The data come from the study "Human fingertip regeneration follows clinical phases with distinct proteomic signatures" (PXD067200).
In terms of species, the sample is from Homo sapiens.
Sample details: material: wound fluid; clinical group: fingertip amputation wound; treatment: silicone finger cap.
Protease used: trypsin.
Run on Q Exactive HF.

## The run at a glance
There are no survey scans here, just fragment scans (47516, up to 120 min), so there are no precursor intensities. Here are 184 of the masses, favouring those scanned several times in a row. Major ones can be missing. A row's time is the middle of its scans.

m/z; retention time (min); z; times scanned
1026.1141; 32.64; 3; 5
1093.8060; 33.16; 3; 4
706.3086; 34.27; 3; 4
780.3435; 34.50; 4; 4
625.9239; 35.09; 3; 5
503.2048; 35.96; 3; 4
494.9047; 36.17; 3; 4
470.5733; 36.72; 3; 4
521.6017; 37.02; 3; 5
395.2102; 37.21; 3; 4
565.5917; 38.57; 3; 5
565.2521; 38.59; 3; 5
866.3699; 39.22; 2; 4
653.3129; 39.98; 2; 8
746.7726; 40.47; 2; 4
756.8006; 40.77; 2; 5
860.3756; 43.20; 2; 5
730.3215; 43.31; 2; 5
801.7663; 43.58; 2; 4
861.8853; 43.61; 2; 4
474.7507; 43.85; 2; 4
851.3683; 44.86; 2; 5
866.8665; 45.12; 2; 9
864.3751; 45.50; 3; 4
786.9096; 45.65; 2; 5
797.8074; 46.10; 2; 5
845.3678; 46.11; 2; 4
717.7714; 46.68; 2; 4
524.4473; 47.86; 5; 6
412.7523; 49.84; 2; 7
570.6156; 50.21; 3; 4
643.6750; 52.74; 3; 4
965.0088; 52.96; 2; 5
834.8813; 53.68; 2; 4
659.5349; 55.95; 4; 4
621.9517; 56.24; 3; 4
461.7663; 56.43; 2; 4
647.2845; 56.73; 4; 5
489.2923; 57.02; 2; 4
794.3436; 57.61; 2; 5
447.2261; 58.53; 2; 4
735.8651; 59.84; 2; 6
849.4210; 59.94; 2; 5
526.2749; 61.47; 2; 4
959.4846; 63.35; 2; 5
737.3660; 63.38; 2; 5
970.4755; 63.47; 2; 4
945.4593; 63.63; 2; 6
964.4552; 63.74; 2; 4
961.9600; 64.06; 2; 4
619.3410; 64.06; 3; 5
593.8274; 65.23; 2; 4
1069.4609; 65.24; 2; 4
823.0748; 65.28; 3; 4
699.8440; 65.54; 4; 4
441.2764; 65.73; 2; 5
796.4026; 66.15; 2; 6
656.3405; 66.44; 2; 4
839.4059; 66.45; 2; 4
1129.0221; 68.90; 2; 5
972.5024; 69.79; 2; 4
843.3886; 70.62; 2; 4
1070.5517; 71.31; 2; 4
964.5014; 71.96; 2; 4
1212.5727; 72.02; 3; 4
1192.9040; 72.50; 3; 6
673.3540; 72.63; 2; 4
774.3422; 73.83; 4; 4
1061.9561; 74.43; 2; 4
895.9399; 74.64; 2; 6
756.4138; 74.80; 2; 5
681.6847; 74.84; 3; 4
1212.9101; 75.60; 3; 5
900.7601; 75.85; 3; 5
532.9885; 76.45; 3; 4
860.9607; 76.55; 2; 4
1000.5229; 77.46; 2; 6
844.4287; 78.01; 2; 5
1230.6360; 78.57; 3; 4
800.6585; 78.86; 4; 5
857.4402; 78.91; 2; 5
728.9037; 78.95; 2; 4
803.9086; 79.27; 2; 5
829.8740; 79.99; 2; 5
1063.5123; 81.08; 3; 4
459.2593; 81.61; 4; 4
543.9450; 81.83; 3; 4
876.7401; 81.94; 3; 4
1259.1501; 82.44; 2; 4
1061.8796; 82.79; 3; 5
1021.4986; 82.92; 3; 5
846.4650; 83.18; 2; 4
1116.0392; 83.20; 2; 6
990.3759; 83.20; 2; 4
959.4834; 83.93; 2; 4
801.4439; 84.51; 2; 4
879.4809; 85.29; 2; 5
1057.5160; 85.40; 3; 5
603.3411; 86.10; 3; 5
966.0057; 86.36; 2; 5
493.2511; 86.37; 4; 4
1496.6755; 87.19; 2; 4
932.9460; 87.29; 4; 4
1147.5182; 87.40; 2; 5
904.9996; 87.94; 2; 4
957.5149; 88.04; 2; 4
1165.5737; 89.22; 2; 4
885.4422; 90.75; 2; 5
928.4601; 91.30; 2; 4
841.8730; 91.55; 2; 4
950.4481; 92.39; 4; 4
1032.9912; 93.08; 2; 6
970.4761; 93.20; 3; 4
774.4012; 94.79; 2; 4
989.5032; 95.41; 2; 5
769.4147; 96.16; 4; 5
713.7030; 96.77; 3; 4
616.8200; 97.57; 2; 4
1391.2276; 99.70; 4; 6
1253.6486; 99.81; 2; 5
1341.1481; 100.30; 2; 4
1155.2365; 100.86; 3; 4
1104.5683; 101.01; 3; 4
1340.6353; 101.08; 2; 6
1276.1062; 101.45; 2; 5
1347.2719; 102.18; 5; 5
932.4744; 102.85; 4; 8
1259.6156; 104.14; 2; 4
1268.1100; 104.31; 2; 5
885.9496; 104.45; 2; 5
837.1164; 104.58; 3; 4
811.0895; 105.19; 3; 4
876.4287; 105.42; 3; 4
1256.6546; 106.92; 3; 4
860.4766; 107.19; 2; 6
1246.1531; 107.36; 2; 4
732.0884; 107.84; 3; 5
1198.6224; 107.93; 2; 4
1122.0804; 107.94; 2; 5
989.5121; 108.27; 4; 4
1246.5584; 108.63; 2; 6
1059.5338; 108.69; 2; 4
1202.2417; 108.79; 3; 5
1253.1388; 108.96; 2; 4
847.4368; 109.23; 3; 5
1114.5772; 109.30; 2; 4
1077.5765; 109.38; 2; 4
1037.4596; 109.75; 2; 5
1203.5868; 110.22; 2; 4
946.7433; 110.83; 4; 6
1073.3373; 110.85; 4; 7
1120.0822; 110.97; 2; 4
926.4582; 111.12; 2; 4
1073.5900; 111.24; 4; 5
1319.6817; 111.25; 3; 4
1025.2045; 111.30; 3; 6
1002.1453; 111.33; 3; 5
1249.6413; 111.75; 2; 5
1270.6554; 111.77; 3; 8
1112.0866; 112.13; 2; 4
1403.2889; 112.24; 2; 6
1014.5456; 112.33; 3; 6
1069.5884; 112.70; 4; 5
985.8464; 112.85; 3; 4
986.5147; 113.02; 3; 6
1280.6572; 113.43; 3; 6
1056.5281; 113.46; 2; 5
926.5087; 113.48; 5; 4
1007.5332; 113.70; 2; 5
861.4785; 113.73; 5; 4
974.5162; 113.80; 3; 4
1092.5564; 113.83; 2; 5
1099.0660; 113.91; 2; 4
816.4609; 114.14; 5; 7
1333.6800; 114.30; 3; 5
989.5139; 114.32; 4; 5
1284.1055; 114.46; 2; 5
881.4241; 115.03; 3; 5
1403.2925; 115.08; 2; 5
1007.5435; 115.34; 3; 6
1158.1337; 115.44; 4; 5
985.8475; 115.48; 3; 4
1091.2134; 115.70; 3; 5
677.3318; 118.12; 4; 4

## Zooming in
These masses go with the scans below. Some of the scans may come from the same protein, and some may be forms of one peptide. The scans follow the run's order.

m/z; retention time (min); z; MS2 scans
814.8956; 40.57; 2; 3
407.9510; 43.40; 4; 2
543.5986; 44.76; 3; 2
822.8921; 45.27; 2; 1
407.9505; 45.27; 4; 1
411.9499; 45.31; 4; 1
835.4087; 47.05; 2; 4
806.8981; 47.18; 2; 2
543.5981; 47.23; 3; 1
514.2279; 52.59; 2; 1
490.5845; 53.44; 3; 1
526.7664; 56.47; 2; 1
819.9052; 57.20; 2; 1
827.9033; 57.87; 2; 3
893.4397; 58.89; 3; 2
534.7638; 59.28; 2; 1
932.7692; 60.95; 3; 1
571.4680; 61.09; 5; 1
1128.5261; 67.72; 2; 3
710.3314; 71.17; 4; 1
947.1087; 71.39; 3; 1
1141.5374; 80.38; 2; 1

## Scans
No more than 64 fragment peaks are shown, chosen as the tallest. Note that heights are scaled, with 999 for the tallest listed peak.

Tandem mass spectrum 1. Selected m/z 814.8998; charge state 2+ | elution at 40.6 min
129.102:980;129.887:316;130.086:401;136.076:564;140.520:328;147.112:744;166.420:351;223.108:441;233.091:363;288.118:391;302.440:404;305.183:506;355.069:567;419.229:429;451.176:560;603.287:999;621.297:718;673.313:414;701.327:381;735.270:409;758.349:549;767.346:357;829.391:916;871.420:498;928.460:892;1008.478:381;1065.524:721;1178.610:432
Candidates:
* YSAELHVAHW(+15.99)NSAK - 0.90
From: Carbonic anhydrase 1 (CA1, P00915)
Peak identities:
129.102:980 [y1-H2O];129.887:316 [?];130.086:401 [y1-NH3];136.076:564 [imm Y];140.520:328 [?];147.112:744 [y1];166.420:351 [?];223.108:441 [a2];233.091:363 [b2-H2O];288.118:391 [internal SAE];302.440:404 [?];305.183:506 [y3];355.069:567 [?];419.229:429 [y4];451.176:560 [b4];603.287:999 [y5-H2O];621.297:718 [y5];673.313:414 [?];701.327:381 [b6];735.270:409 [?];758.349:549 [y6];767.346:357 [?];829.391:916 [y7];871.420:498 [b8];928.460:892 [y8];1008.478:381 [b9];1065.524:721 [y9];1178.610:432 [y10]

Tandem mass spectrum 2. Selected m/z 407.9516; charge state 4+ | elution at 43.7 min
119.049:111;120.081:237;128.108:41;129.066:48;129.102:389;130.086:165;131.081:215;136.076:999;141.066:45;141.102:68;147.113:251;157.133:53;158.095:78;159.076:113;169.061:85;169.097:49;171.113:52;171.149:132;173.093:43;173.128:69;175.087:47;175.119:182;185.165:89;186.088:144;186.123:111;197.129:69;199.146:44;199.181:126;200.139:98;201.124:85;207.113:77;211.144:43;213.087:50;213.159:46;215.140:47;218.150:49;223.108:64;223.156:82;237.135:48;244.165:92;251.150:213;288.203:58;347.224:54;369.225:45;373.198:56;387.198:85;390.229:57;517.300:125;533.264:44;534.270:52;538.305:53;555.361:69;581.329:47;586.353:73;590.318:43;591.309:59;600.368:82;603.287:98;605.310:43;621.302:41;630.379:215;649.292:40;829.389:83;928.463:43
Candidates:
* YSAELHVAHW(+15.99)NSAK - 0.35
* something unlisted - 0.65
From: Carbonic anhydrase 1 (CA1, P00915), if the peptide is right
Peak identities:
119.049:111 [?];120.081:237 [?];128.108:41 [?];129.066:48 [?];129.102:389 [y1-H2O];130.086:165 [y1-NH3];131.081:215 [?];136.076:999 [imm Y];141.066:45 [?];141.102:68 [?];147.113:251 [y1];157.133:53 [?];158.095:78 [?];159.076:113 [?];169.061:85 [?];169.097:49 [?];171.113:52 [?];171.149:132 [?];173.093:43 [?];173.128:69 [?];175.087:47 [?];175.119:182 [?];185.165:89 [?];186.088:144 [?];186.123:111 [?];197.129:69 [?];199.146:44 [?];199.181:126 [?];200.139:98 [y2-H2O];201.124:85 [y2-NH3];207.113:77 [?];211.144:43 [?];213.087:50 [?];213.159:46 [?];215.140:47 [?];218.150:49 [y2];223.108:64 [a2];223.156:82 [?];237.135:48 [?];244.165:92 [?];251.150:213 [?];288.203:58 [?];347.224:54 [?];369.225:45 [?];373.198:56 [?];387.198:85 [?];390.229:57 [?];517.300:125 [?];533.264:44 [y9++];534.270:52 [?];538.305:53 [?];555.361:69 [?];581.329:47 [?];586.353:73 [?];590.318:43 [?];591.309:59 [?];600.368:82 [?];603.287:98 [y5-H2O];605.310:43 [?];621.302:41 [y5];630.379:215 [?];649.292:40 [?];829.389:83 [y7];928.463:43 [y8]

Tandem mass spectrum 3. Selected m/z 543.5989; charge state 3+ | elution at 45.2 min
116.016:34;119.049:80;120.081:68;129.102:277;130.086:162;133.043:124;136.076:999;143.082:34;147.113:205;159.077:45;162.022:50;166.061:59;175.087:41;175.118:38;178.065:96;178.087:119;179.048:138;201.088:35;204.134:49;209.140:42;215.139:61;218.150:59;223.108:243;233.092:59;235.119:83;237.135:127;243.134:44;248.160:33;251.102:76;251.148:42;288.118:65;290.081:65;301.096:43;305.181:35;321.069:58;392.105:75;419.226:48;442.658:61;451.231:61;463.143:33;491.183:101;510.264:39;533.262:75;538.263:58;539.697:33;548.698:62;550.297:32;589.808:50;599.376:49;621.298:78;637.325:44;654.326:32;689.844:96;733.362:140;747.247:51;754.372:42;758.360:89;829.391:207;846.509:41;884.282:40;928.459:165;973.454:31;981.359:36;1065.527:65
Same neutral mass as scan 1, at another charge, but 5 min later. Shared peaks include scan 1's y1, y3, y4, y5, y6, y7, y8 and y9.
Candidates:
* YSAELHVAHW(+15.99)NSAK - 0.90
From: Carbonic anhydrase 1 (CA1, P00915)
Peak identities:
116.016:34 [?];119.049:80 [?];120.081:68 [?];129.102:277 [y1-H2O];130.086:162 [y1-NH3];133.043:124 [?];136.076:999 [imm Y];143.082:34 [?];147.113:205 [y1];159.077:45 [internal SA];162.022:50 [?];166.061:59 [?];175.087:41 [?];175.118:38 [?];178.065:96 [?];178.087:119 [?];179.048:138 [?];201.088:35 [internal AE];204.134:49 [?];209.140:42 [internal HV-CO];215.139:61 [internal EL-CO];218.150:59 [y2];223.108:243 [a2];233.092:59 [b2-H2O];235.119:83 [?];237.135:127 [internal HV];243.134:44 [internal EL];248.160:33 [?];251.102:76 [b2];251.148:42 [internal LH];288.118:65 [internal SAE];290.081:65 [?];301.096:43 [?];305.181:35 [y3];321.069:58 [?];392.105:75 [?];419.226:48 [y4];442.658:61 [?];451.231:61 [internal AELH];463.143:33 [?];491.183:101 [?];510.264:39 [?];533.262:75 [y9++];538.263:58 [?];539.697:33 [?];548.698:62 [?];550.297:32 [?];589.808:50 [y10++];599.376:49 [?];621.298:78 [y5];637.325:44 [?];654.326:32 [y11++];689.844:96 [y12++];733.362:140 [y13++];747.247:51 [?];754.372:42 [?];758.360:89 [y6];829.391:207 [y7];846.509:41 [?];884.282:40 [?];928.459:165 [y8];973.454:31 [?];981.359:36 [?];1065.527:65 [y9]

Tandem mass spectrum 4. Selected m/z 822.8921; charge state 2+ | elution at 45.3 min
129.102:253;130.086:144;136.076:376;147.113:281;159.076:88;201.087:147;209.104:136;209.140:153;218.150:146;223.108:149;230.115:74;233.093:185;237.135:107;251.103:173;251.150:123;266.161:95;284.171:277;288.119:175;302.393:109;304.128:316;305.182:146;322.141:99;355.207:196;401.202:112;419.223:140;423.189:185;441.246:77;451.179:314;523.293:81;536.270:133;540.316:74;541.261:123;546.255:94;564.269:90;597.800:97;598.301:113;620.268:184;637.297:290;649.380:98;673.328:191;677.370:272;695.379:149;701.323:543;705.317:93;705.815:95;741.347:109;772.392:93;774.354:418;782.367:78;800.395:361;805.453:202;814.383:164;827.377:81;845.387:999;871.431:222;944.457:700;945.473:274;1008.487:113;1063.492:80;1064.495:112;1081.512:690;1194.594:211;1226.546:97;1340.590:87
Against scan 1, this peptide measures about 15.98 Da heavier. Shared peaks include that scan's b4, b6, b8, b9, y1, y3 and y4. Moved by the same mass: scan 1's y5 to 637.30, y7 to 845.39, y8 to 944.46, y9 to 1081.51, y10 to 1194.59.
Candidates:
* YSAELHVAHW(+31.99)NSAK - 0.90
From: Carbonic anhydrase 1 (CA1, P00915)
Peak identities:
129.102:253 [y1-H2O];130.086:144 [y1-NH3];136.076:376 [imm Y];147.113:281 [y1];159.076:88 [internal SA];201.087:147 [internal AE];209.104:136 [internal AH];209.140:153 [internal HV-CO];218.150:146 [y2];223.108:149 [a2];230.115:74 [?];233.093:185 [b2-H2O];237.135:107 [internal HV];251.103:173 [b2];251.150:123 [internal LH];266.161:95 [?];284.171:277 [?];288.119:175 [internal SAE];302.393:109 [?];304.128:316 [b3-H2O];305.182:146 [y3];322.141:99 [b3];355.207:196 [?];401.202:112 [internal SAEL];419.223:140 [y4];423.189:185 [a4];441.246:77 [?];451.179:314 [b4];523.293:81 [?];536.270:133 [a5];540.316:74 [?];541.261:123 [y9++];546.255:94 [b5-H2O];564.269:90 [b5];597.800:97 [y10++];598.301:113 [y10++ M+1];620.268:184 [y5-NH3];637.297:290 [y5];649.380:98 [?];673.328:191 [a6];677.370:272 [?];695.379:149 [?];701.323:543 [b6];705.317:93 [b12-H2O++];705.815:95 [b12-NH3++];741.347:109 [y13++];772.392:93 [a7];774.354:418 [y6];782.367:78 [?];800.395:361 [b7];805.453:202 [?];814.383:164 [parent-NH3++];827.377:81 [y7-H2O];845.387:999 [y7];871.431:222 [b8];944.457:700 [y8];945.473:274 [?];1008.487:113 [b9];1063.492:80 [y9-H2O];1064.495:112 [y9-NH3];1081.512:690 [y9];1194.594:211 [y10];1226.546:97 [b10];1340.590:87 [b11]

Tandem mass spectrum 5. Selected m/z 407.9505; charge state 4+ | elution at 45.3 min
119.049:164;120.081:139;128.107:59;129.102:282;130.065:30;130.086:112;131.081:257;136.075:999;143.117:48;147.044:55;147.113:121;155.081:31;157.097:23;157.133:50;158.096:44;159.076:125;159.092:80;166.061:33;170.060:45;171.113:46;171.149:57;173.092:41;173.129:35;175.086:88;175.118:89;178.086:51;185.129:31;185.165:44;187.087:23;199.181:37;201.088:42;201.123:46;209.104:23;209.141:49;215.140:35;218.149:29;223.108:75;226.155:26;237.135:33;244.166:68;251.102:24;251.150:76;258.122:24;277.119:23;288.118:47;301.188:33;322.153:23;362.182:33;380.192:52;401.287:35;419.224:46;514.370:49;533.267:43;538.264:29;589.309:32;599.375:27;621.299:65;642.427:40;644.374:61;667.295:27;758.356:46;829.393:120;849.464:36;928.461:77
The same neutral mass as scan 3, at another charge and at about the same time. Shared peaks include scan 3's y1, y2, y4, y5, y6, y7, y8 and y9++.
Candidates:
* YSAELHVAHW(+15.99)NSAK - 0.90
From: Carbonic anhydrase 1 (CA1, P00915)
Peak identities:
119.049:164 [?];120.081:139 [?];128.107:59 [?];129.102:282 [y1-H2O];130.065:30 [?];130.086:112 [y1-NH3];131.081:257 [?];136.075:999 [imm Y];143.117:48 [?];147.044:55 [?];147.113:121 [y1];155.081:31 [?];157.097:23 [?];157.133:50 [?];158.096:44 [?];159.076:125 [?];159.092:80 [imm W];166.061:33 [?];170.060:45 [?];171.113:46 [?];171.149:57 [?];173.092:41 [?];173.129:35 [?];175.086:88 [?];175.118:89 [?];178.086:51 [?];185.129:31 [?];185.165:44 [?];187.087:23 [?];199.181:37 [?];201.088:42 [?];201.123:46 [y2-NH3];209.104:23 [?];209.141:49 [?];215.140:35 [?];218.149:29 [y2];223.108:75 [a2];226.155:26 [?];237.135:33 [?];244.166:68 [?];251.102:24 [b2];251.150:76 [?];258.122:24 [?];277.119:23 [?];288.118:47 [internal SAE];301.188:33 [?];322.153:23 [?];362.182:33 [internal ELH-H2O];380.192:52 [internal ELH];401.287:35 [?];419.224:46 [y4];514.370:49 [?];533.267:43 [y9++];538.264:29 [?];589.309:32 [?];599.375:27 [?];621.299:65 [y5];642.427:40 [?];644.374:61 [?];667.295:27 [?];758.356:46 [y6];829.393:120 [y7];849.464:36 [?];928.461:77 [y8]

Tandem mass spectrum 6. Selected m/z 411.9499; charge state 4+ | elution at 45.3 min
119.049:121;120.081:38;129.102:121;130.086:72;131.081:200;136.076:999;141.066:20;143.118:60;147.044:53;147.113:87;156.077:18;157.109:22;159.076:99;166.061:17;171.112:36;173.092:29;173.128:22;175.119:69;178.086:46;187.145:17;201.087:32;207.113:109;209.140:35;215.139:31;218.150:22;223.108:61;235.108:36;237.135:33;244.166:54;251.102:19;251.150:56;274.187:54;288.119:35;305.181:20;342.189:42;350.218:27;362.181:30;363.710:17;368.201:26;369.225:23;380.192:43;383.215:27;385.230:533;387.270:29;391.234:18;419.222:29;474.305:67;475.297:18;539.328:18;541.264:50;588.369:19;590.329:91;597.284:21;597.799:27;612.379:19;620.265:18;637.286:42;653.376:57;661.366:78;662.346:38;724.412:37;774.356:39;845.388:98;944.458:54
The same neutral mass as scan 4, at another charge and at about the same time. The peaks in common include scan 4's y3, y4, y5, y6, y7, y8, y9++ and y10++.
Candidates:
* YSAELHVAHW(+31.99)NSAK - 0.90
From: Carbonic anhydrase 1 (CA1, P00915)
Peak identities:
119.049:121 [?];120.081:38 [?];129.102:121 [y1-H2O];130.086:72 [y1-NH3];131.081:200 [?];136.076:999 [imm Y];141.066:20 [?];143.118:60 [?];147.044:53 [?];147.113:87 [y1];156.077:18 [?];157.109:22 [?];159.076:99 [?];166.061:17 [?];171.112:36 [?];173.092:29 [?];173.128:22 [?];175.119:69 [?];178.086:46 [?];187.145:17 [?];201.087:32 [?];207.113:109 [?];209.140:35 [?];215.139:31 [?];218.150:22 [y2];223.108:61 [a2];235.108:36 [?];237.135:33 [?];244.166:54 [?];251.102:19 [b2];251.150:56 [?];274.187:54 [?];288.119:35 [internal SAE];305.181:20 [y3];342.189:42 [?];350.218:27 [internal LHV];362.181:30 [internal ELH-H2O];363.710:17 [?];368.201:26 [?];369.225:23 [?];380.192:43 [internal ELH];383.215:27 [?];385.230:533 [?];387.270:29 [?];391.234:18 [?];419.222:29 [y4];474.305:67 [?];475.297:18 [?];539.328:18 [?];541.264:50 [y9++];588.369:19 [?];590.329:91 [?];597.284:21 [?];597.799:27 [y10++];612.379:19 [?];620.265:18 [y5-NH3];637.286:42 [y5];653.376:57 [?];661.366:78 [?];662.346:38 [?];724.412:37 [?];774.356:39 [y6];845.388:98 [y7];944.458:54 [y8]

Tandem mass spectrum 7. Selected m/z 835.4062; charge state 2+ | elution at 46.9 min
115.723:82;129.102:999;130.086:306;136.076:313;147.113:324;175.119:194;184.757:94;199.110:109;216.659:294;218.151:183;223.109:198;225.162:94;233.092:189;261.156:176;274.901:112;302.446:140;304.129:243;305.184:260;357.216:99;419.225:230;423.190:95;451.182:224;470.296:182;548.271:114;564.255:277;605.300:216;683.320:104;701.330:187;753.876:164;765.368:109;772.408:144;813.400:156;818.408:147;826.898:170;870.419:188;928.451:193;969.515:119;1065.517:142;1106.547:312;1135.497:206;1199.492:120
Compared with scan 6, the neutral mass is about 25.03 Da heavier. Shared peaks include scan 6's y1, y2, y3 and y4.
Candidates:
* YSAELH(+57.02)VAHWNSAK - 0.50
* YSAELHVAH(+57.02)WNSAK - 0.15
* something unlisted - 0.35
The doubt is over which residue is modified.
From: Carbonic anhydrase 1 (CA1, P00915), if the peptide is right
Peak identities (top candidate):
115.723:82 [?];129.102:999 [y1-H2O];130.086:306 [y1-NH3];136.076:313 [imm Y];147.113:324 [y1];175.119:194 [?];184.757:94 [?];199.110:109 [?];216.659:294 [?];218.151:183 [y2];223.109:198 [a2];225.162:94 [?];233.092:189 [b2-H2O];261.156:176 [?];274.901:112 [?];302.446:140 [?];304.129:243 [b3-H2O];305.184:260 [y3];357.216:99 [?];419.225:230 [y4];423.190:95 [a4];451.182:224 [b4];470.296:182 [?];548.271:114 [?];564.255:277 [?];605.300:216 [y5];683.320:104 [b11++];701.330:187 [?];753.876:164 [y13++];765.368:109 [?];772.408:144 [?];813.400:156 [y7];818.408:147 [?];826.898:170 [parent-NH3++];870.419:188 [?];928.451:193 [b8];969.515:119 [?];1065.517:142 [b9];1106.547:312 [y9];1135.497:206 [?];1199.492:120 [?]

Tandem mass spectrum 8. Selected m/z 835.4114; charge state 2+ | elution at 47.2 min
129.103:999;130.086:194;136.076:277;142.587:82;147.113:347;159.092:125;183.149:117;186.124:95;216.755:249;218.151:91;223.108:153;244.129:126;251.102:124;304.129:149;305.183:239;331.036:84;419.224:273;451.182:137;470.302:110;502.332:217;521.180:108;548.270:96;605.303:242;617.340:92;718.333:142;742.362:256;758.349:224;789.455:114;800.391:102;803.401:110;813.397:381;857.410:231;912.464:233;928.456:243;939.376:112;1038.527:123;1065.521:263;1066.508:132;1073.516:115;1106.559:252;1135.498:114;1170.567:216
Compared with scan 6, the neutral mass is about 25.04 Da heavier. Shared peaks include that scan's b2, y1, y2, y3 and y4.
Candidates:
* YSAELH(+57.02)VAHWNSAK - 0.90
From: Carbonic anhydrase 1 (CA1, P00915)
Peak identities:
129.103:999 [y1-H2O];130.086:194 [y1-NH3];136.076:277 [imm Y];142.587:82 [?];147.113:347 [y1];159.092:125 [imm W];183.149:117 [?];186.124:95 [?];216.755:249 [?];218.151:91 [y2];223.108:153 [a2];244.129:126 [?];251.102:124 [b2];304.129:149 [b3-H2O];305.183:239 [y3];331.036:84 [?];419.224:273 [y4];451.182:137 [b4];470.302:110 [?];502.332:217 [?];521.180:108 [?];548.270:96 [?];605.303:242 [y5];617.340:92 [?];718.333:142 [b12-NH3++];742.362:256 [y6];758.349:224 [b6];789.455:114 [?];800.391:102 [?];803.401:110 [?];813.397:381 [y7];857.410:231 [b7];912.464:233 [y8];928.456:243 [b8];939.376:112 [?];1038.527:123 [?];1065.521:263 [b9];1066.508:132 [?];1073.516:115 [?];1106.559:252 [y9];1135.498:114 [?];1170.567:216 [?]

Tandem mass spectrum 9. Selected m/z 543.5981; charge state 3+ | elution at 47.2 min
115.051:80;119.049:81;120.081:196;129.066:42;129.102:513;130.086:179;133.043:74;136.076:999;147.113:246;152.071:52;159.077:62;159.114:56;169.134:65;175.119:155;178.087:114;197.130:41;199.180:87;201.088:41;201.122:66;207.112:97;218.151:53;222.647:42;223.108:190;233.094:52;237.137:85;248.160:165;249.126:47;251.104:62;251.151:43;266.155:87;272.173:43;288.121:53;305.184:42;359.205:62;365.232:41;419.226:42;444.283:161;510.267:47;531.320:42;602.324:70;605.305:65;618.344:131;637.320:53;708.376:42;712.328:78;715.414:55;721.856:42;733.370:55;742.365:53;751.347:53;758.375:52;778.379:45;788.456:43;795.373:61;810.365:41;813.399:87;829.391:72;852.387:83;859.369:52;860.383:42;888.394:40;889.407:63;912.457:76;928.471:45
Same neutral mass as scan 5, in a different charge state, but 2 min later. A modification may sit on another residue here, which would move the fragments between the two sites. Shared peaks include that scan's b2, y1, y2 and y4.
Candidates:
* YSAELH(+15.99)VAHWNSAK - 0.60
* YSAELHVAH(+15.99)WNSAK - 0.05
* something unlisted - 0.35
The doubt is over which residue is modified.
From: Carbonic anhydrase 1 (CA1, P00915), if the peptide is right
Peak identities (top candidate):
115.051:80 [?];119.049:81 [?];120.081:196 [?];129.066:42 [?];129.102:513 [y1-H2O];130.086:179 [y1-NH3];133.043:74 [?];136.076:999 [imm Y];147.113:246 [y1];152.071:52 [?];159.077:62 [?];159.114:56 [?];169.134:65 [?];175.119:155 [?];178.087:114 [?];197.130:41 [?];199.180:87 [?];201.088:41 [?];201.122:66 [y2-NH3];207.112:97 [?];218.151:53 [y2];222.647:42 [?];223.108:190 [a2];233.094:52 [b2-H2O];237.137:85 [?];248.160:165 [?];249.126:47 [?];251.104:62 [b2];251.151:43 [?];266.155:87 [?];272.173:43 [?];288.121:53 [internal SAE];305.184:42 [y3];359.205:62 [?];365.232:41 [?];419.226:42 [y4];444.283:161 [?];510.267:47 [?];531.320:42 [?];602.324:70 [?];605.305:65 [y5];618.344:131 [?];637.320:53 [?];708.376:42 [?];712.328:78 [?];715.414:55 [?];721.856:42 [?];733.370:55 [y13++];742.365:53 [y6];751.347:53 [?];758.375:52 [?];778.379:45 [?];788.456:43 [?];795.373:61 [?];810.365:41 [?];813.399:87 [y7];829.391:72 [?];852.387:83 [?];859.369:52 [?];860.383:42 [?];888.394:40 [?];889.407:63 [?];912.457:76 [y8];928.471:45 [?]

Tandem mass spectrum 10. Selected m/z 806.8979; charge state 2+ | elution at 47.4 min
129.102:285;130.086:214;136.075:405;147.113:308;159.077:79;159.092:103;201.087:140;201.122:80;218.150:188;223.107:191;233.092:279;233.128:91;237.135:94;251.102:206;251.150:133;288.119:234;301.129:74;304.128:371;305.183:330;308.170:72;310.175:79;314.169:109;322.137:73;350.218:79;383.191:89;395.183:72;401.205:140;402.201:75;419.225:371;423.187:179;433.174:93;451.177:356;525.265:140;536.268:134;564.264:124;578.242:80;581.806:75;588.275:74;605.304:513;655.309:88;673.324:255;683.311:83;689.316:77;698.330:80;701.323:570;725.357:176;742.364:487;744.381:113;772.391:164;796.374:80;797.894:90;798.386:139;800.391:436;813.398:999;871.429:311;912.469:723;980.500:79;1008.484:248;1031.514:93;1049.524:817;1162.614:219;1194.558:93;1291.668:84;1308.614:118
Against scan 8, this peptide measures about 57.03 Da lighter. Recurring here: scan 8's y1, y2, y3, y4, y5, y6, y7 and y8. Shifted by that mass: scan 8's b6 to 701.32, b7 to 800.39, b8 to 871.43, b9 to 1008.48, y9 to 1049.52.
Candidates:
* YSAELHVAHWNSAK - 0.99
From: Carbonic anhydrase 1 (CA1, P00915)
Peak identities:
129.102:285 [y1-H2O];130.086:214 [y1-NH3];136.075:405 [imm Y];147.113:308 [y1];159.077:79 [internal SA];159.092:103 [imm W];201.087:140 [internal AE];201.122:80 [y2-NH3];218.150:188 [y2];223.107:191 [a2];233.092:279 [b2-H2O];233.128:91 [?];237.135:94 [internal HV];251.102:206 [b2];251.150:133 [internal LH];288.119:234 [internal SAE];301.129:74 [internal WN];304.128:371 [b3-H2O];305.183:330 [y3];308.170:72 [internal HVA];310.175:79 [?];314.169:109 [internal AEL];322.137:73 [b3];350.218:79 [internal LHV];383.191:89 [?];395.183:72 [internal AHW];401.205:140 [internal SAEL];402.201:75 [y4-NH3];419.225:371 [y4];423.187:179 [a4];433.174:93 [b4-H2O];451.177:356 [b4];525.265:140 [y9++];536.268:134 [a5];564.264:124 [b5];578.242:80 [?];581.806:75 [y10++];588.275:74 [y5-NH3];605.304:513 [y5];655.309:88 [?];673.324:255 [y12-NH3++];683.311:83 [b6-H2O];689.316:77 [b12-H2O++];698.330:80 [b12++];701.323:570 [b6];725.357:176 [y13++];742.364:487 [y6];744.381:113 [?];772.391:164 [?];796.374:80 [y7-NH3];797.894:90 [parent-H2O++];798.386:139 [parent-NH3++];800.391:436 [b7];813.398:999 [y7];871.429:311 [b8];912.469:723 [y8];980.500:79 [?];1008.484:248 [b9];1031.514:93 [y9-H2O];1049.524:817 [y9];1162.614:219 [y10];1194.558:93 [b10];1291.668:84 [y11];1308.614:118 [b11]

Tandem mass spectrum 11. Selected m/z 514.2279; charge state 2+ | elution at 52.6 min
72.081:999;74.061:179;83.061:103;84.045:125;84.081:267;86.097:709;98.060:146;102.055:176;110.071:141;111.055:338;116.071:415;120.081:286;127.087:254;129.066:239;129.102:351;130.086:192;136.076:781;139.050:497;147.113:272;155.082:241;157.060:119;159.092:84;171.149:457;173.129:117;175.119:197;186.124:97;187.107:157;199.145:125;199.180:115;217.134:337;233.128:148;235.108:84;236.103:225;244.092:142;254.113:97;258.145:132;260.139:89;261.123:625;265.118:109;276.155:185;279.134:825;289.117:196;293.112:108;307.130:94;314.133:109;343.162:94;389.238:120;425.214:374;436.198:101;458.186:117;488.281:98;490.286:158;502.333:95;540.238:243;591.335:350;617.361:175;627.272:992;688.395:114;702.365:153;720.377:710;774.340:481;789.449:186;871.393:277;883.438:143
Candidates:
* (+42.01)-GGPFSDSYR - 0.80
* something unlisted - 0.20
From: Carbonic anhydrase 1 (CA1, P00915), if the peptide is right
Peak identities:
72.081:999 [?];74.061:179 [?];83.061:103 [?];84.045:125 [?];84.081:267 [?];86.097:709 [?];98.060:146 [?];102.055:176 [?];110.071:141 [?];111.055:338 [?];116.071:415 [?];120.081:286 [imm F];127.087:254 [?];129.066:239 [a2];129.102:351 [?];130.086:192 [?];136.076:781 [imm Y];139.050:497 [b2-H2O];147.113:272 [?];155.082:241 [?];157.060:119 [b2];159.092:84 [?];171.149:457 [?];173.129:117 [?];175.119:197 [y1];186.124:97 [?];187.107:157 [?];199.145:125 [?];199.180:115 [?];217.134:337 [?];233.128:148 [?];235.108:84 [?];236.103:225 [b3-H2O];244.092:142 [?];254.113:97 [b3];258.145:132 [?];260.139:89 [?];261.123:625 [?];265.118:109 [?];276.155:185 [?];279.134:825 [?];289.117:196 [?];293.112:108 [?];307.130:94 [?];314.133:109 [?];343.162:94 [?];389.238:120 [?];425.214:374 [y3];436.198:101 [y7++];458.186:117 [?];488.281:98 [?];490.286:158 [?];502.333:95 [?];540.238:243 [y4];591.335:350 [?];617.361:175 [?];627.272:992 [y5];688.395:114 [?];702.365:153 [?];720.377:710 [?];774.340:481 [y6];789.449:186 [?];871.393:277 [y7];883.438:143 [?]

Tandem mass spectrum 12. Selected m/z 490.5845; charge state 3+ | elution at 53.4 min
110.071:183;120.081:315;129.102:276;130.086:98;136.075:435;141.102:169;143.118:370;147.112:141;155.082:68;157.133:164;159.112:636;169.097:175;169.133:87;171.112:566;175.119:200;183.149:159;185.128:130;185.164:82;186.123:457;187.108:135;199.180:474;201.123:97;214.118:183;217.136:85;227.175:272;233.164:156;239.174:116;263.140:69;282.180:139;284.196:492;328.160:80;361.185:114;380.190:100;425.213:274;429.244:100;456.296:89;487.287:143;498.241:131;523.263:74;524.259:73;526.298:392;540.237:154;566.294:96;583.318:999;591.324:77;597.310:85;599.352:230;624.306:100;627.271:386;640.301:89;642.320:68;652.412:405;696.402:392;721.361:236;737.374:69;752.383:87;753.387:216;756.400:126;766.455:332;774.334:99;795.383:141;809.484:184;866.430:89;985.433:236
Candidates:
* SVLK(+57.02)GGPFSDSYR - 0.75
* something unlisted - 0.25
From: Carbonic anhydrase 1 (CA1, P00915), if the peptide is right
Peak identities:
110.071:183 [?];120.081:315 [imm F];129.102:276 [?];130.086:98 [?];136.075:435 [imm Y];141.102:169 [?];143.118:370 [?];147.112:141 [?];155.082:68 [?];157.133:164 [?];159.112:636 [a2];169.097:175 [b2-H2O];169.133:87 [?];171.112:566 [?];175.119:200 [y1];183.149:159 [?];185.128:130 [?];185.164:82 [?];186.123:457 [?];187.108:135 [b2];199.180:474 [?];201.123:97 [?];214.118:183 [?];217.136:85 [?];227.175:272 [?];233.164:156 [?];239.174:116 [?];263.140:69 [?];282.180:139 [b3-H2O];284.196:492 [?];328.160:80 [?];361.185:114 [?];380.190:100 [?];425.213:274 [y3];429.244:100 [?];456.296:89 [?];487.287:143 [?];498.241:131 [?];523.263:74 [b10++];524.259:73 [?];526.298:392 [?];540.237:154 [y4];566.294:96 [?];583.318:999 [?];591.324:77 [?];597.310:85 [?];599.352:230 [b6];624.306:100 [?];627.271:386 [y5];640.301:89 [?];642.320:68 [y11++];652.412:405 [?];696.402:392 [b7];721.361:236 [?];737.374:69 [?];752.383:87 [?];753.387:216 [?];756.400:126 [?];766.455:332 [?];774.334:99 [y6];795.383:141 [?];809.484:184 [?];866.430:89 [?];985.433:236 [y9]

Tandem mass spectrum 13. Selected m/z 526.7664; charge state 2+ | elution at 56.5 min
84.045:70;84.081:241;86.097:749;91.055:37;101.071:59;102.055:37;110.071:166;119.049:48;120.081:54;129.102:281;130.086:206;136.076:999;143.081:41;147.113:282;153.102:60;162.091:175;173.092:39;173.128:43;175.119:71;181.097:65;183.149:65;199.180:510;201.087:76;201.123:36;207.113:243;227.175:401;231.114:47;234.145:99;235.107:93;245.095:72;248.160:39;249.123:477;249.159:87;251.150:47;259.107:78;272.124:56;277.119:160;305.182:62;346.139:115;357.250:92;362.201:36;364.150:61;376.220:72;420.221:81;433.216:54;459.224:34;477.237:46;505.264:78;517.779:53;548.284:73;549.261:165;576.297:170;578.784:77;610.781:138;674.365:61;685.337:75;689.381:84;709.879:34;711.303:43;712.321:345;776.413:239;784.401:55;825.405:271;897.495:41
Candidates:
* (+26.02)-YSSLAEAASK - 0.85
* something unlisted - 0.15
From: Carbonic anhydrase 1 (CA1, P00915)
Peak identities:
84.045:70 [imm E-H2O];84.081:241 [imm K-NH3];86.097:749 [imm L/I];91.055:37 [?];101.071:59 [?];102.055:37 [imm E];110.071:166 [?];119.049:48 [?];120.081:54 [?];129.102:281 [y1-H2O];130.086:206 [y1-NH3];136.076:999 [imm Y];143.081:41 [internal AA];147.113:282 [y1];153.102:60 [?];162.091:175 [a1];173.092:39 [internal AE-CO];173.128:43 [internal SL-CO];175.119:71 [?];181.097:65 [?];183.149:65 [?];199.180:510 [?];201.087:76 [internal AE];201.123:36 [internal SL];207.113:243 [?];227.175:401 [?];231.114:47 [?];234.145:99 [y2];235.107:93 [?];245.095:72 [?];248.160:39 [?];249.123:477 [a2];249.159:87 [?];251.150:47 [?];259.107:78 [b2-H2O];272.124:56 [internal AEA];277.119:160 [b2];305.182:62 [y3];346.139:115 [b3-H2O];357.250:92 [?];362.201:36 [?];364.150:61 [b3];376.220:72 [y4];420.221:81 [?];433.216:54 [?];459.224:34 [b4-H2O];477.237:46 [b4];505.264:78 [y5];517.779:53 [?];548.284:73 [?];549.261:165 [?];576.297:170 [y6];578.784:77 [?];610.781:138 [?];674.365:61 [?];685.337:75 [?];689.381:84 [y7];709.879:34 [?];711.303:43 [?];712.321:345 [?];776.413:239 [y8];784.401:55 [?];825.405:271 [?];897.495:41 [?]

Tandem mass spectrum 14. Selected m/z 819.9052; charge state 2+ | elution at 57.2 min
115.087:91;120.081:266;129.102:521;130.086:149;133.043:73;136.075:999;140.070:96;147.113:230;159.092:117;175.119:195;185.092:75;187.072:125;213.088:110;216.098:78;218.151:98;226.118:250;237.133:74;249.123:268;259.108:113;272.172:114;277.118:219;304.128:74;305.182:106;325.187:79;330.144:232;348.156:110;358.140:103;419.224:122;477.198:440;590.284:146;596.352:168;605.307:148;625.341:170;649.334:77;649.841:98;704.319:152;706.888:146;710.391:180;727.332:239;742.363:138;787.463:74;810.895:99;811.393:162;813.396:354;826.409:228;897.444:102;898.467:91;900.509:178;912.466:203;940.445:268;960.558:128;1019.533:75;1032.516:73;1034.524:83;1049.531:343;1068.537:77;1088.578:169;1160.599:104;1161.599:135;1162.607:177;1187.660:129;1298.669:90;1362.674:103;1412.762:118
Compared with scan 10, the neutral mass is about 26.01 Da heavier. Shared peaks include that scan's y3, y4, y5, y6, y7, y8, y9 and y10. Shifted by that mass: that scan's b2 to 277.12, b3 to 348.16, b4 to 477.20, b5 to 590.28, b6 to 727.33.
Candidates:
* (+26.02)-YSAELHVAHWNSAK - 0.90
From: Carbonic anhydrase 1 (CA1, P00915)
Peak identities:
115.087:91 [?];120.081:266 [?];129.102:521 [y1-H2O];130.086:149 [y1-NH3];133.043:73 [?];136.075:999 [imm Y];140.070:96 [?];147.113:230 [y1];159.092:117 [imm W];175.119:195 [?];185.092:75 [?];187.072:125 [?];213.088:110 [?];216.098:78 [?];218.151:98 [y2];226.118:250 [?];237.133:74 [internal HV];249.123:268 [a2];259.108:113 [b2-H2O];272.172:114 [?];277.118:219 [b2];304.128:74 [?];305.182:106 [y3];325.187:79 [?];330.144:232 [b3-H2O];348.156:110 [b3];358.140:103 [?];419.224:122 [y4];477.198:440 [b4];590.284:146 [b5];596.352:168 [?];605.307:148 [y5];625.341:170 [?];649.334:77 [?];649.841:98 [?];704.319:152 [?];706.888:146 [?];710.391:180 [?];727.332:239 [b6];742.363:138 [y6];787.463:74 [?];810.895:99 [parent-H2O++];811.393:162 [parent-NH3++];813.396:354 [y7];826.409:228 [b7];897.444:102 [b8];898.467:91 [?];900.509:178 [?];912.466:203 [y8];940.445:268 [?];960.558:128 [?];1019.533:75 [?];1032.516:73 [y9-NH3];1034.524:83 [b9];1049.531:343 [y9];1068.537:77 [?];1088.578:169 [?];1160.599:104 [?];1161.599:135 [?];1162.607:177 [y10];1187.660:129 [?];1298.669:90 [?];1362.674:103 [y12];1412.762:118 [?]

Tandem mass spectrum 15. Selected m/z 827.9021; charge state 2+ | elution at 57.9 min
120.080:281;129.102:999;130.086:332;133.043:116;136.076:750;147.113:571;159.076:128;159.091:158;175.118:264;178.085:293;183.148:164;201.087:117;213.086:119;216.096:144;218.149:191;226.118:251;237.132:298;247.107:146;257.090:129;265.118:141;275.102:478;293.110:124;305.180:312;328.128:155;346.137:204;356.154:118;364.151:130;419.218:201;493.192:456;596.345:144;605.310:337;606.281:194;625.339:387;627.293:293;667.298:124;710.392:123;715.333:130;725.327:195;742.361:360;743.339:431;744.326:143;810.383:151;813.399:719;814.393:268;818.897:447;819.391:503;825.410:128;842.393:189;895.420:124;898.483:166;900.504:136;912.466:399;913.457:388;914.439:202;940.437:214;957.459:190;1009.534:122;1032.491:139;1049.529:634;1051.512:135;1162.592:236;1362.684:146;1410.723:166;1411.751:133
Against scan 8, this peptide measures about 15.02 Da lighter. Recurring here: that scan's y1, y2, y3, y4, y5, y6, y7 and y8. Shifted by that mass: scan 8's b6 to 743.34, b7 to 842.39, b8 to 913.46.
Candidates:
* (+42.01)-YSAELHVAHWNSAK - 0.90
From: Carbonic anhydrase 1 (CA1, P00915)
Peak identities:
120.080:281 [?];129.102:999 [y1-H2O];130.086:332 [y1-NH3];133.043:116 [?];136.076:750 [imm Y];147.113:571 [y1];159.076:128 [internal SA];159.091:158 [imm W];175.118:264 [?];178.085:293 [a1];183.148:164 [?];201.087:117 [internal AE];213.086:119 [?];216.096:144 [?];218.149:191 [y2];226.118:251 [?];237.132:298 [internal HV];247.107:146 [?];257.090:129 [?];265.118:141 [a2];275.102:478 [b2-H2O];293.110:124 [b2];305.180:312 [y3];328.128:155 [?];346.137:204 [b3-H2O];356.154:118 [?];364.151:130 [b3];419.218:201 [y4];493.192:456 [b4];596.345:144 [?];605.310:337 [y5];606.281:194 [b5];625.339:387 [?];627.293:293 [?];667.298:124 [b11-NH3++];710.392:123 [?];715.333:130 [?];725.327:195 [b6-H2O];742.361:360 [y6];743.339:431 [b6];744.326:143 [?];810.383:151 [?];813.399:719 [y7];814.393:268 [?];818.897:447 [parent-H2O++];819.391:503 [parent-NH3++];825.410:128 [?];842.393:189 [b7];895.420:124 [b8-H2O];898.483:166 [?];900.504:136 [?];912.466:399 [y8];913.457:388 [b8];914.439:202 [?];940.437:214 [?];957.459:190 [?];1009.534:122 [?];1032.491:139 [b9-H2O];1049.529:634 [y9];1051.512:135 [?];1162.592:236 [y10];1362.684:146 [y12];1410.723:166 [?];1411.751:133 [?]

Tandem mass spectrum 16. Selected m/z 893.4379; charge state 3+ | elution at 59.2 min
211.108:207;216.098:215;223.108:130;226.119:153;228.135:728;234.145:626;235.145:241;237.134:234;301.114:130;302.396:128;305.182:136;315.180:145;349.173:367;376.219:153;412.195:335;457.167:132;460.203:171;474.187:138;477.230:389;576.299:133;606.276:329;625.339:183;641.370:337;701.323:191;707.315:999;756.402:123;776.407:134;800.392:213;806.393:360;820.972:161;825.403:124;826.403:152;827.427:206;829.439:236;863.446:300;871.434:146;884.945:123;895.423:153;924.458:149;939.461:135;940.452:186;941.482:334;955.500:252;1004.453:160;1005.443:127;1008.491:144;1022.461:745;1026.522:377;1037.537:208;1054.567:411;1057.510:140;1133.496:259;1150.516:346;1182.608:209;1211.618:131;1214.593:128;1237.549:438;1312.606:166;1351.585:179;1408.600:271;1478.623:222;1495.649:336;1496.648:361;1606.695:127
Candidates:
* VQWKVDNALQSGNSQESVTEQDSK picked at isotope +1 - 0.90
From: Immunoglobulin kappa light chain (P0DOX7) (or a close relative)
Peak identities:
211.108:207 [b2-NH3];216.098:215 [internal QS];223.108:130 [?];226.119:153 [?];228.135:728 [b2];234.145:626 [y2];235.145:241 [?];237.134:234 [?];301.114:130 [internal DNA];302.396:128 [?];305.182:136 [?];315.180:145 [internal WK];349.173:367 [y3];376.219:153 [?];412.195:335 [?];457.167:132 [?];460.203:171 [y4-NH3];474.187:138 [?];477.230:389 [y4];576.299:133 [?];606.276:329 [y5];625.339:183 [?];641.370:337 [b5];701.323:191 [?];707.315:999 [y6];756.402:123 [b6];776.407:134 [?];800.392:213 [?];806.393:360 [y7];820.972:161 [?];825.403:124 [?];826.403:152 [?];827.427:206 [?];829.439:236 [?];863.446:300 [?];871.434:146 [?];884.945:123 [?];895.423:153 [y17-H2O++];924.458:149 [b8-NH3];939.461:135 [?];940.452:186 [?];941.482:334 [b8];955.500:252 [?];1004.453:160 [y9-H2O];1005.443:127 [y9-NH3];1008.491:144 [?];1022.461:745 [y9];1026.522:377 [?];1037.537:208 [b9-NH3];1054.567:411 [b9];1057.510:140 [?];1133.496:259 [y10-NH3];1150.516:346 [y10];1182.608:209 [b10];1211.618:131 [?];1214.593:128 [?];1237.549:438 [y11];1312.606:166 [?];1351.585:179 [y12];1408.600:271 [y13];1478.623:222 [y14-NH3];1495.649:336 [y14];1496.648:361 [y14 M+1];1606.695:127 [y15-NH3]

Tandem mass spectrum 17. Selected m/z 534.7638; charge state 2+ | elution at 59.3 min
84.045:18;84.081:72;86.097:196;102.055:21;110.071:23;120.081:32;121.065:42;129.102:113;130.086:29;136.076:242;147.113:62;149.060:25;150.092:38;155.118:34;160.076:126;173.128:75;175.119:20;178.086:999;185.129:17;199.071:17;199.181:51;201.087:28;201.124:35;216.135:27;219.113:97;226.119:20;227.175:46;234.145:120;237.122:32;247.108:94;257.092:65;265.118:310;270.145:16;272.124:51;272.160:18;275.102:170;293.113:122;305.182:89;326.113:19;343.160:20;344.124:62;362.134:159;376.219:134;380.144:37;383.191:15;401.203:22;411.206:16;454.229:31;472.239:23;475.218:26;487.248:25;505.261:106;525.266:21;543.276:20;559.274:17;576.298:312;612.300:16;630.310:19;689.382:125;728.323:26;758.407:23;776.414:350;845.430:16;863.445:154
Compared with scan 13, the neutral mass is about 15.99 Da heavier. Shared peaks include scan 13's y1, y2, y3, y4, y5, y6, y7 and y8. Shifted by that mass: that scan's b2 to 293.11, b3 to 380.14.
Candidates:
* (+42.01)-YSSLAEAASK - 0.80
* something unlisted - 0.20
From: Carbonic anhydrase 1 (CA1, P00915), if the peptide is right
Peak identities:
84.045:18 [imm E-H2O];84.081:72 [imm K-NH3];86.097:196 [imm L/I];102.055:21 [imm E];110.071:23 [?];120.081:32 [?];121.065:42 [?];129.102:113 [y1-H2O];130.086:29 [y1-NH3];136.076:242 [imm Y];147.113:62 [y1];149.060:25 [?];150.092:38 [?];155.118:34 [?];160.076:126 [?];173.128:75 [internal SL-CO];175.119:20 [?];178.086:999 [a1];185.129:17 [internal LA];199.071:17 [?];199.181:51 [?];201.087:28 [internal AE];201.124:35 [internal SL];216.135:27 [y2-H2O];219.113:97 [?];226.119:20 [?];227.175:46 [?];234.145:120 [y2];237.122:32 [?];247.108:94 [?];257.092:65 [?];265.118:310 [a2];270.145:16 [?];272.124:51 [internal AEA];272.160:18 [internal SLA];275.102:170 [b2-H2O];293.113:122 [b2];305.182:89 [y3];326.113:19 [?];343.160:20 [internal AEAA];344.124:62 [?];362.134:159 [b3-H2O];376.219:134 [y4];380.144:37 [b3];383.191:15 [?];401.203:22 [internal SLAE];411.206:16 [?];454.229:31 [?];472.239:23 [?];475.218:26 [b4-H2O];487.248:25 [y5-H2O];505.261:106 [y5];525.266:21 [?];543.276:20 [?];559.274:17 [y6-NH3];576.298:312 [y6];612.300:16 [?];630.310:19 [?];689.382:125 [y7];728.323:26 [?];758.407:23 [y8-H2O];776.414:350 [y8];845.430:16 [y9-H2O];863.445:154 [y9]

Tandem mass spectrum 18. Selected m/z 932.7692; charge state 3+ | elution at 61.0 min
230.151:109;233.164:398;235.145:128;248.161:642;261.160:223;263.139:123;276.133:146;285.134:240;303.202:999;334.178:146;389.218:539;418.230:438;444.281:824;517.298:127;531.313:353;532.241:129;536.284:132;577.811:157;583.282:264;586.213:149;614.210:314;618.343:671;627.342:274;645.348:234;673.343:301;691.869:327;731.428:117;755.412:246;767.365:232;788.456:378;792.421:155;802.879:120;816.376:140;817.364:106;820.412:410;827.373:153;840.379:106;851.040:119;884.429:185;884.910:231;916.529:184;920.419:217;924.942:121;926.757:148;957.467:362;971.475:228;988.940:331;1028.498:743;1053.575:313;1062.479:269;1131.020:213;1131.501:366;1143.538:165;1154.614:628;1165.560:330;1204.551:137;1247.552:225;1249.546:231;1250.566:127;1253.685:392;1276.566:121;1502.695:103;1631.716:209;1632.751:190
Candidates:
* LFQFHFHWGSTNEHGSEHTVDGVK - 0.99
From: Carbonic anhydrase 1 (CA1, P00915)
Peak identities:
230.151:109 [?];233.164:398 [a2];235.145:128 [?];248.161:642 [?];261.160:223 [b2];263.139:123 [?];276.133:146 [internal FQ];285.134:240 [internal FH];303.202:999 [y3];334.178:146 [?];389.218:539 [b3];418.230:438 [y4];444.281:824 [?];517.298:127 [y5];531.313:353 [?];532.241:129 [?];536.284:132 [b4];577.811:157 [?];583.282:264 [y11++];586.213:149 [?];614.210:314 [?];618.343:671 [y6];627.342:274 [?];645.348:234 [a5];673.343:301 [b5];691.869:327 [?];731.428:117 [?];755.412:246 [y7];767.365:232 [?];788.456:378 [?];792.421:155 [a6];802.879:120 [?];816.376:140 [b13++];817.364:106 [?];820.412:410 [b6];827.373:153 [y16++];840.379:106 [?];851.040:119 [?];884.429:185 [?];884.910:231 [b14++];916.529:184 [?];920.419:217 [y17++];924.942:121 [?];926.757:148 [parent-H2O+++];957.467:362 [b7];971.475:228 [y9];988.940:331 [y18++];1028.498:743 [y10];1053.575:313 [?];1062.479:269 [y19++];1131.020:213 [y20++];1131.501:366 [b19-H2O++];1143.538:165 [b8];1154.614:628 [?];1165.560:330 [y11];1204.551:137 [y21++];1247.552:225 [b21++];1249.546:231 [?];1250.566:127 [?];1253.685:392 [?];1276.566:121 [?];1502.695:103 [b12];1631.716:209 [b13];1632.751:190 [?]

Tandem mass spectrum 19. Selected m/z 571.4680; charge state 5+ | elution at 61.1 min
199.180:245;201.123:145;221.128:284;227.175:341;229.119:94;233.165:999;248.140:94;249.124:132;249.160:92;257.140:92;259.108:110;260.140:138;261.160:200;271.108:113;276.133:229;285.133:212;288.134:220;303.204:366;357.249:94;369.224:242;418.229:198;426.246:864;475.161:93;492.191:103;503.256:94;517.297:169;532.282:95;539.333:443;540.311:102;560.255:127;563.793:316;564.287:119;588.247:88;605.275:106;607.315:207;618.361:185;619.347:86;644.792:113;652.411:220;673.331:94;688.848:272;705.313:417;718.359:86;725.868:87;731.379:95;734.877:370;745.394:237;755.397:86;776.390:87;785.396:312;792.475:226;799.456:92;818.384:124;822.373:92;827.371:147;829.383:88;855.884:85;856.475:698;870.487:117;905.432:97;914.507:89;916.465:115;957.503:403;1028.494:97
Candidates: no reliable match

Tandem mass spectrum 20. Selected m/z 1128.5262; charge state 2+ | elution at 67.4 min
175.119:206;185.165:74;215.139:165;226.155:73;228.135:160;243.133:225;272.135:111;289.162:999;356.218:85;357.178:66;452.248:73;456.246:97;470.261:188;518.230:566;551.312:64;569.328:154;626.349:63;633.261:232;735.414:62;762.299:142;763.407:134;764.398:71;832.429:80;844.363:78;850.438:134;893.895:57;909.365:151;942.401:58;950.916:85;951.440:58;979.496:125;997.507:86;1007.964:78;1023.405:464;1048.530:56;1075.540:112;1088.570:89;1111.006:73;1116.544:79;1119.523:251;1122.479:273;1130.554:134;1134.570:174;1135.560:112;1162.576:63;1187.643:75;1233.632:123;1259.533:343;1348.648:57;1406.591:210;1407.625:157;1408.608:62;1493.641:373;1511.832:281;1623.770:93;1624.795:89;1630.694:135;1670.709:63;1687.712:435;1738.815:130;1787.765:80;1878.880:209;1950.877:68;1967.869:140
Candidates:
* EIINVGHSFHVNFEDNDNR - 0.99
From: Carbonic anhydrase 1 (CA1, P00915)
Peak identities:
175.119:206 [y1];185.165:74 [?];215.139:165 [a2];226.155:73 [?];228.135:160 [internal IN];243.133:225 [b2];272.135:111 [y2-NH3];289.162:999 [y2];356.218:85 [b3];357.178:66 [?];452.248:73 [b4-H2O];456.246:97 [?];470.261:188 [b4];518.230:566 [y4];551.312:64 [b5-H2O];569.328:154 [b5];626.349:63 [b6];633.261:232 [y5];735.414:62 [a7];762.299:142 [y6];763.407:134 [b7];764.398:71 [?];832.429:80 [b8-H2O];844.363:78 [y14++];850.438:134 [b8];893.895:57 [y15++];909.365:151 [y7];942.401:58 [y16-NH3++];950.916:85 [y16++];951.440:58 [?];979.496:125 [b9-H2O];997.507:86 [b9];1007.964:78 [?];1023.405:464 [y8];1048.530:56 [?];1075.540:112 [?];1088.570:89 [?];1111.006:73 [?];1116.544:79 [b10-H2O];1119.523:251 [parent-H2O++];1122.479:273 [y9];1130.554:134 [?];1134.570:174 [b10];1135.560:112 [?];1162.576:63 [?];1187.643:75 [?];1233.632:123 [b11];1259.533:343 [y10];1348.648:57 [?];1406.591:210 [y11];1407.625:157 [?];1408.608:62 [?];1493.641:373 [y12];1511.832:281 [?];1623.770:93 [b14];1624.795:89 [?];1630.694:135 [y13];1670.709:63 [?];1687.712:435 [y14];1738.815:130 [b15];1787.765:80 [?];1878.880:209 [?];1950.877:68 [b17-NH3];1967.869:140 [b17]

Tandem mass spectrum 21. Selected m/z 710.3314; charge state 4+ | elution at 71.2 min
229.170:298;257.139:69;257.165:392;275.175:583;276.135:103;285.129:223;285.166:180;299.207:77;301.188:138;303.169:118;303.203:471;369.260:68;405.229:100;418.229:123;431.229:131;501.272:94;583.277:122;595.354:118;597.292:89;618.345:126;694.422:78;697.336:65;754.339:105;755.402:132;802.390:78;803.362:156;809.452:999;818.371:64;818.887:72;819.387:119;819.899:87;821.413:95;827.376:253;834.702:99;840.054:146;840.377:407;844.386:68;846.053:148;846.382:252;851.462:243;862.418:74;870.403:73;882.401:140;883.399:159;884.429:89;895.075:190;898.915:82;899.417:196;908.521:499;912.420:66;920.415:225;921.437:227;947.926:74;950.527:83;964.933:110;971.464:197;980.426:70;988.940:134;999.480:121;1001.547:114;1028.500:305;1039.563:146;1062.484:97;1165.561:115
Relative to scan 18, this peptide measures about 42.01 Da heavier. Recurring here: scan 18's y9, y10, y11, y11++, y16++, y17++, y18++ and y19++. Shifted by that mass: that scan's b2 to 303.17, b3 to 431.23, b6 to 862.42, b7 to 999.48.
Candidates:
* (+42.01)-LFQFHFHWGSTNEHGSEHTVDGVK - 0.80
* something unlisted - 0.20
From: Carbonic anhydrase 1 (CA1, P00915), if the peptide is right
Peak identities:
229.170:298 [?];257.139:69 [?];257.165:392 [?];275.175:583 [a2];276.135:103 [?];285.129:223 [?];285.166:180 [?];299.207:77 [?];301.188:138 [?];303.169:118 [b2];303.203:471 [y3];369.260:68 [?];405.229:100 [?];418.229:123 [y4];431.229:131 [b3];501.272:94 [?];583.277:122 [y11++];595.354:118 [?];597.292:89 [?];618.345:126 [y6];694.422:78 [?];697.336:65 [b5-H2O];754.339:105 [y20+++];755.402:132 [y7];802.390:78 [?];803.362:156 [y21+++];809.452:999 [?];818.371:64 [y16-H2O++];818.887:72 [?];819.387:119 [?];819.899:87 [?];821.413:95 [?];827.376:253 [y16++];834.702:99 [?];840.054:146 [?];840.377:407 [?];844.386:68 [?];846.053:148 [?];846.382:252 [?];851.462:243 [?];862.418:74 [b6];870.403:73 [?];882.401:140 [?];883.399:159 [?];884.429:89 [?];895.075:190 [y23+++];898.915:82 [?];899.417:196 [?];908.521:499 [?];912.420:66 [?];920.415:225 [y17++];921.437:227 [?];947.926:74 [?];950.527:83 [?];964.933:110 [?];971.464:197 [y9];980.426:70 [y18-NH3++];988.940:134 [y18++];999.480:121 [b7];1001.547:114 [?];1028.500:305 [y10];1039.563:146 [?];1062.484:97 [y19++];1165.561:115 [y11]

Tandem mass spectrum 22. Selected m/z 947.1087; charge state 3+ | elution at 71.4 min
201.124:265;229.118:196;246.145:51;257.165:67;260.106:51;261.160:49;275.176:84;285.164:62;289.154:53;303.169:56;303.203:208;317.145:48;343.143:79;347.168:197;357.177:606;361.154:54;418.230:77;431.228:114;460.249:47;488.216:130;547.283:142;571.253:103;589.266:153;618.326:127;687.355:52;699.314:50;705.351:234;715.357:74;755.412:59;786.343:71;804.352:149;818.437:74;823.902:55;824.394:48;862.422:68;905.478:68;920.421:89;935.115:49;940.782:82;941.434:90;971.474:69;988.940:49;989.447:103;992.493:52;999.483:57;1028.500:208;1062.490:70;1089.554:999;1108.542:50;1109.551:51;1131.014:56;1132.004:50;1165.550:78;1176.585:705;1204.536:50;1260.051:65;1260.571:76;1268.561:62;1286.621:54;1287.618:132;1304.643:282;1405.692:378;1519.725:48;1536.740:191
Candidates: no reliable match

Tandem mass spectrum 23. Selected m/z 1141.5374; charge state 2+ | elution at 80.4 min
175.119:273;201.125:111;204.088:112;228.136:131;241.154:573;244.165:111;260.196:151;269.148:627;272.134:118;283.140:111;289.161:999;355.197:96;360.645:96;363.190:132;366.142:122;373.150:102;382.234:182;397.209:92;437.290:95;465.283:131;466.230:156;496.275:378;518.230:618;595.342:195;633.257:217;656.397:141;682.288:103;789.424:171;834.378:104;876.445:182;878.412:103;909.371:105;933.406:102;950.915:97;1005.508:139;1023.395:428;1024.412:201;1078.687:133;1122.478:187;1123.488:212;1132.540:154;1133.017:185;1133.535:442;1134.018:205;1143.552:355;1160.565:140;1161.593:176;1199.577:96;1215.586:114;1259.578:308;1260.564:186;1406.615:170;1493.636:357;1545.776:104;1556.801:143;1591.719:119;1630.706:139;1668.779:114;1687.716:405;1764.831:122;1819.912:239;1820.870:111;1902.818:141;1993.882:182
Compared with scan 20, the neutral mass is about 26.02 Da heavier. Shared peaks include scan 20's y5, y7, y9, y11, y12, y13, y14 and y16++. Shifted by that mass: scan 20's b2 to 269.15, b3 to 382.23, b4 to 496.28, b5 to 595.34, b7 to 789.42.
Candidates:
* (+26.02)-EIINVGHSFHVNFEDNDNR - 0.90
From: Carbonic anhydrase 1 (CA1, P00915)
Peak identities:
175.119:273 [y1];201.125:111 [?];204.088:112 [?];228.136:131 [?];241.154:573 [a2];244.165:111 [?];260.196:151 [?];269.148:627 [b2];272.134:118 [y2-NH3];283.140:111 [?];289.161:999 [y2];355.197:96 [?];360.645:96 [?];363.190:132 [?];366.142:122 [?];373.150:102 [?];382.234:182 [b3];397.209:92 [?];437.290:95 [?];465.283:131 [?];466.230:156 [?];496.275:378 [b4];518.230:618 [y4];595.342:195 [b5];633.257:217 [y5];656.397:141 [?];682.288:103 [?];789.424:171 [b7];834.378:104 [?];876.445:182 [b8];878.412:103 [?];909.371:105 [y7];933.406:102 [?];950.915:97 [y16++];1005.508:139 [b9-H2O];1023.395:428 [?];1024.412:201 [?];1078.687:133 [?];1122.478:187 [y9];1123.488:212 [y9 M+1];1132.540:154 [?];1133.017:185 [parent-NH3++];1133.535:442 [?];1134.018:205 [?];1143.552:355 [b10-NH3];1160.565:140 [?];1161.593:176 [?];1199.577:96 [?];1215.586:114 [?];1259.578:308 [?];1260.564:186 [?];1406.615:170 [y11];1493.636:357 [y12];1545.776:104 [?];1556.801:143 [?];1591.719:119 [?];1630.706:139 [y13];1668.779:114 [?];1687.716:405 [y14];1764.831:122 [b15];1819.912:239 [?];1820.870:111 [?];1902.818:141 [?];1993.882:182 [b17]

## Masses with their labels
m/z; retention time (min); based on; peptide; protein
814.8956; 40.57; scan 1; YSAELHVAHW(+15.99)NSAK; CA1
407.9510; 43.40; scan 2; YSAELHVAHW(+15.99)NSAK (only a guess); CA1, if the peptide is right
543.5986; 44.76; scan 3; YSAELHVAHW(+15.99)NSAK; CA1
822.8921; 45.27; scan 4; YSAELHVAHW(+31.99)NSAK; CA1
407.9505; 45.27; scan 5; YSAELHVAHW(+15.99)NSAK; CA1
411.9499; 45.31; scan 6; YSAELHVAHW(+31.99)NSAK; CA1
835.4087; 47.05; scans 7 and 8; YSAELH(+57.02)VAHWNSAK; CA1
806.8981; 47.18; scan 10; YSAELHVAHWNSAK; CA1
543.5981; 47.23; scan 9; YSAELH(+15.99)VAHWNSAK (uncertain); CA1, if the peptide is right
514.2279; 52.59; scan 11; (+42.01)-GGPFSDSYR (uncertain); CA1, if the peptide is right
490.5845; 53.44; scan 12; SVLK(+57.02)GGPFSDSYR (uncertain); CA1, if the peptide is right
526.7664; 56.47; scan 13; (+26.02)-YSSLAEAASK; CA1
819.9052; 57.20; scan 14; (+26.02)-YSAELHVAHWNSAK; CA1
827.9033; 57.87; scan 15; (+42.01)-YSAELHVAHWNSAK; CA1
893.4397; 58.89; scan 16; VQWKVDNALQSGNSQESVTEQDSK picked at isotope +1; Immunoglobulin kappa light chain (P0DOX7) (or a close relative)
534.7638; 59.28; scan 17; (+42.01)-YSSLAEAASK (uncertain); CA1, if the peptide is right
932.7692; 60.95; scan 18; LFQFHFHWGSTNEHGSEHTVDGVK; CA1
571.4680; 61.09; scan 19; not assigned; -
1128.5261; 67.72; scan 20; EIINVGHSFHVNFEDNDNR; CA1
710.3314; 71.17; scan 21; (+42.01)-LFQFHFHWGSTNEHGSEHTVDGVK (uncertain); CA1, if the peptide is right
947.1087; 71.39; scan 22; not assigned; -
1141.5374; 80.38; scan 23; (+26.02)-EIINVGHSFHVNFEDNDNR; CA1

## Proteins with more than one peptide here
- Scans 1, 3, 4, 5, 6, 8, 10, 13, 14, 15, 18, 20 and 23: 4 peptides of Carbonic anhydrase 1 (CA1, P00915). These scans cover residues 59-77 and 91-138 of its 261 residues. Scans 2, 7, 9, 11, 12, 17 and 21 may belong here too.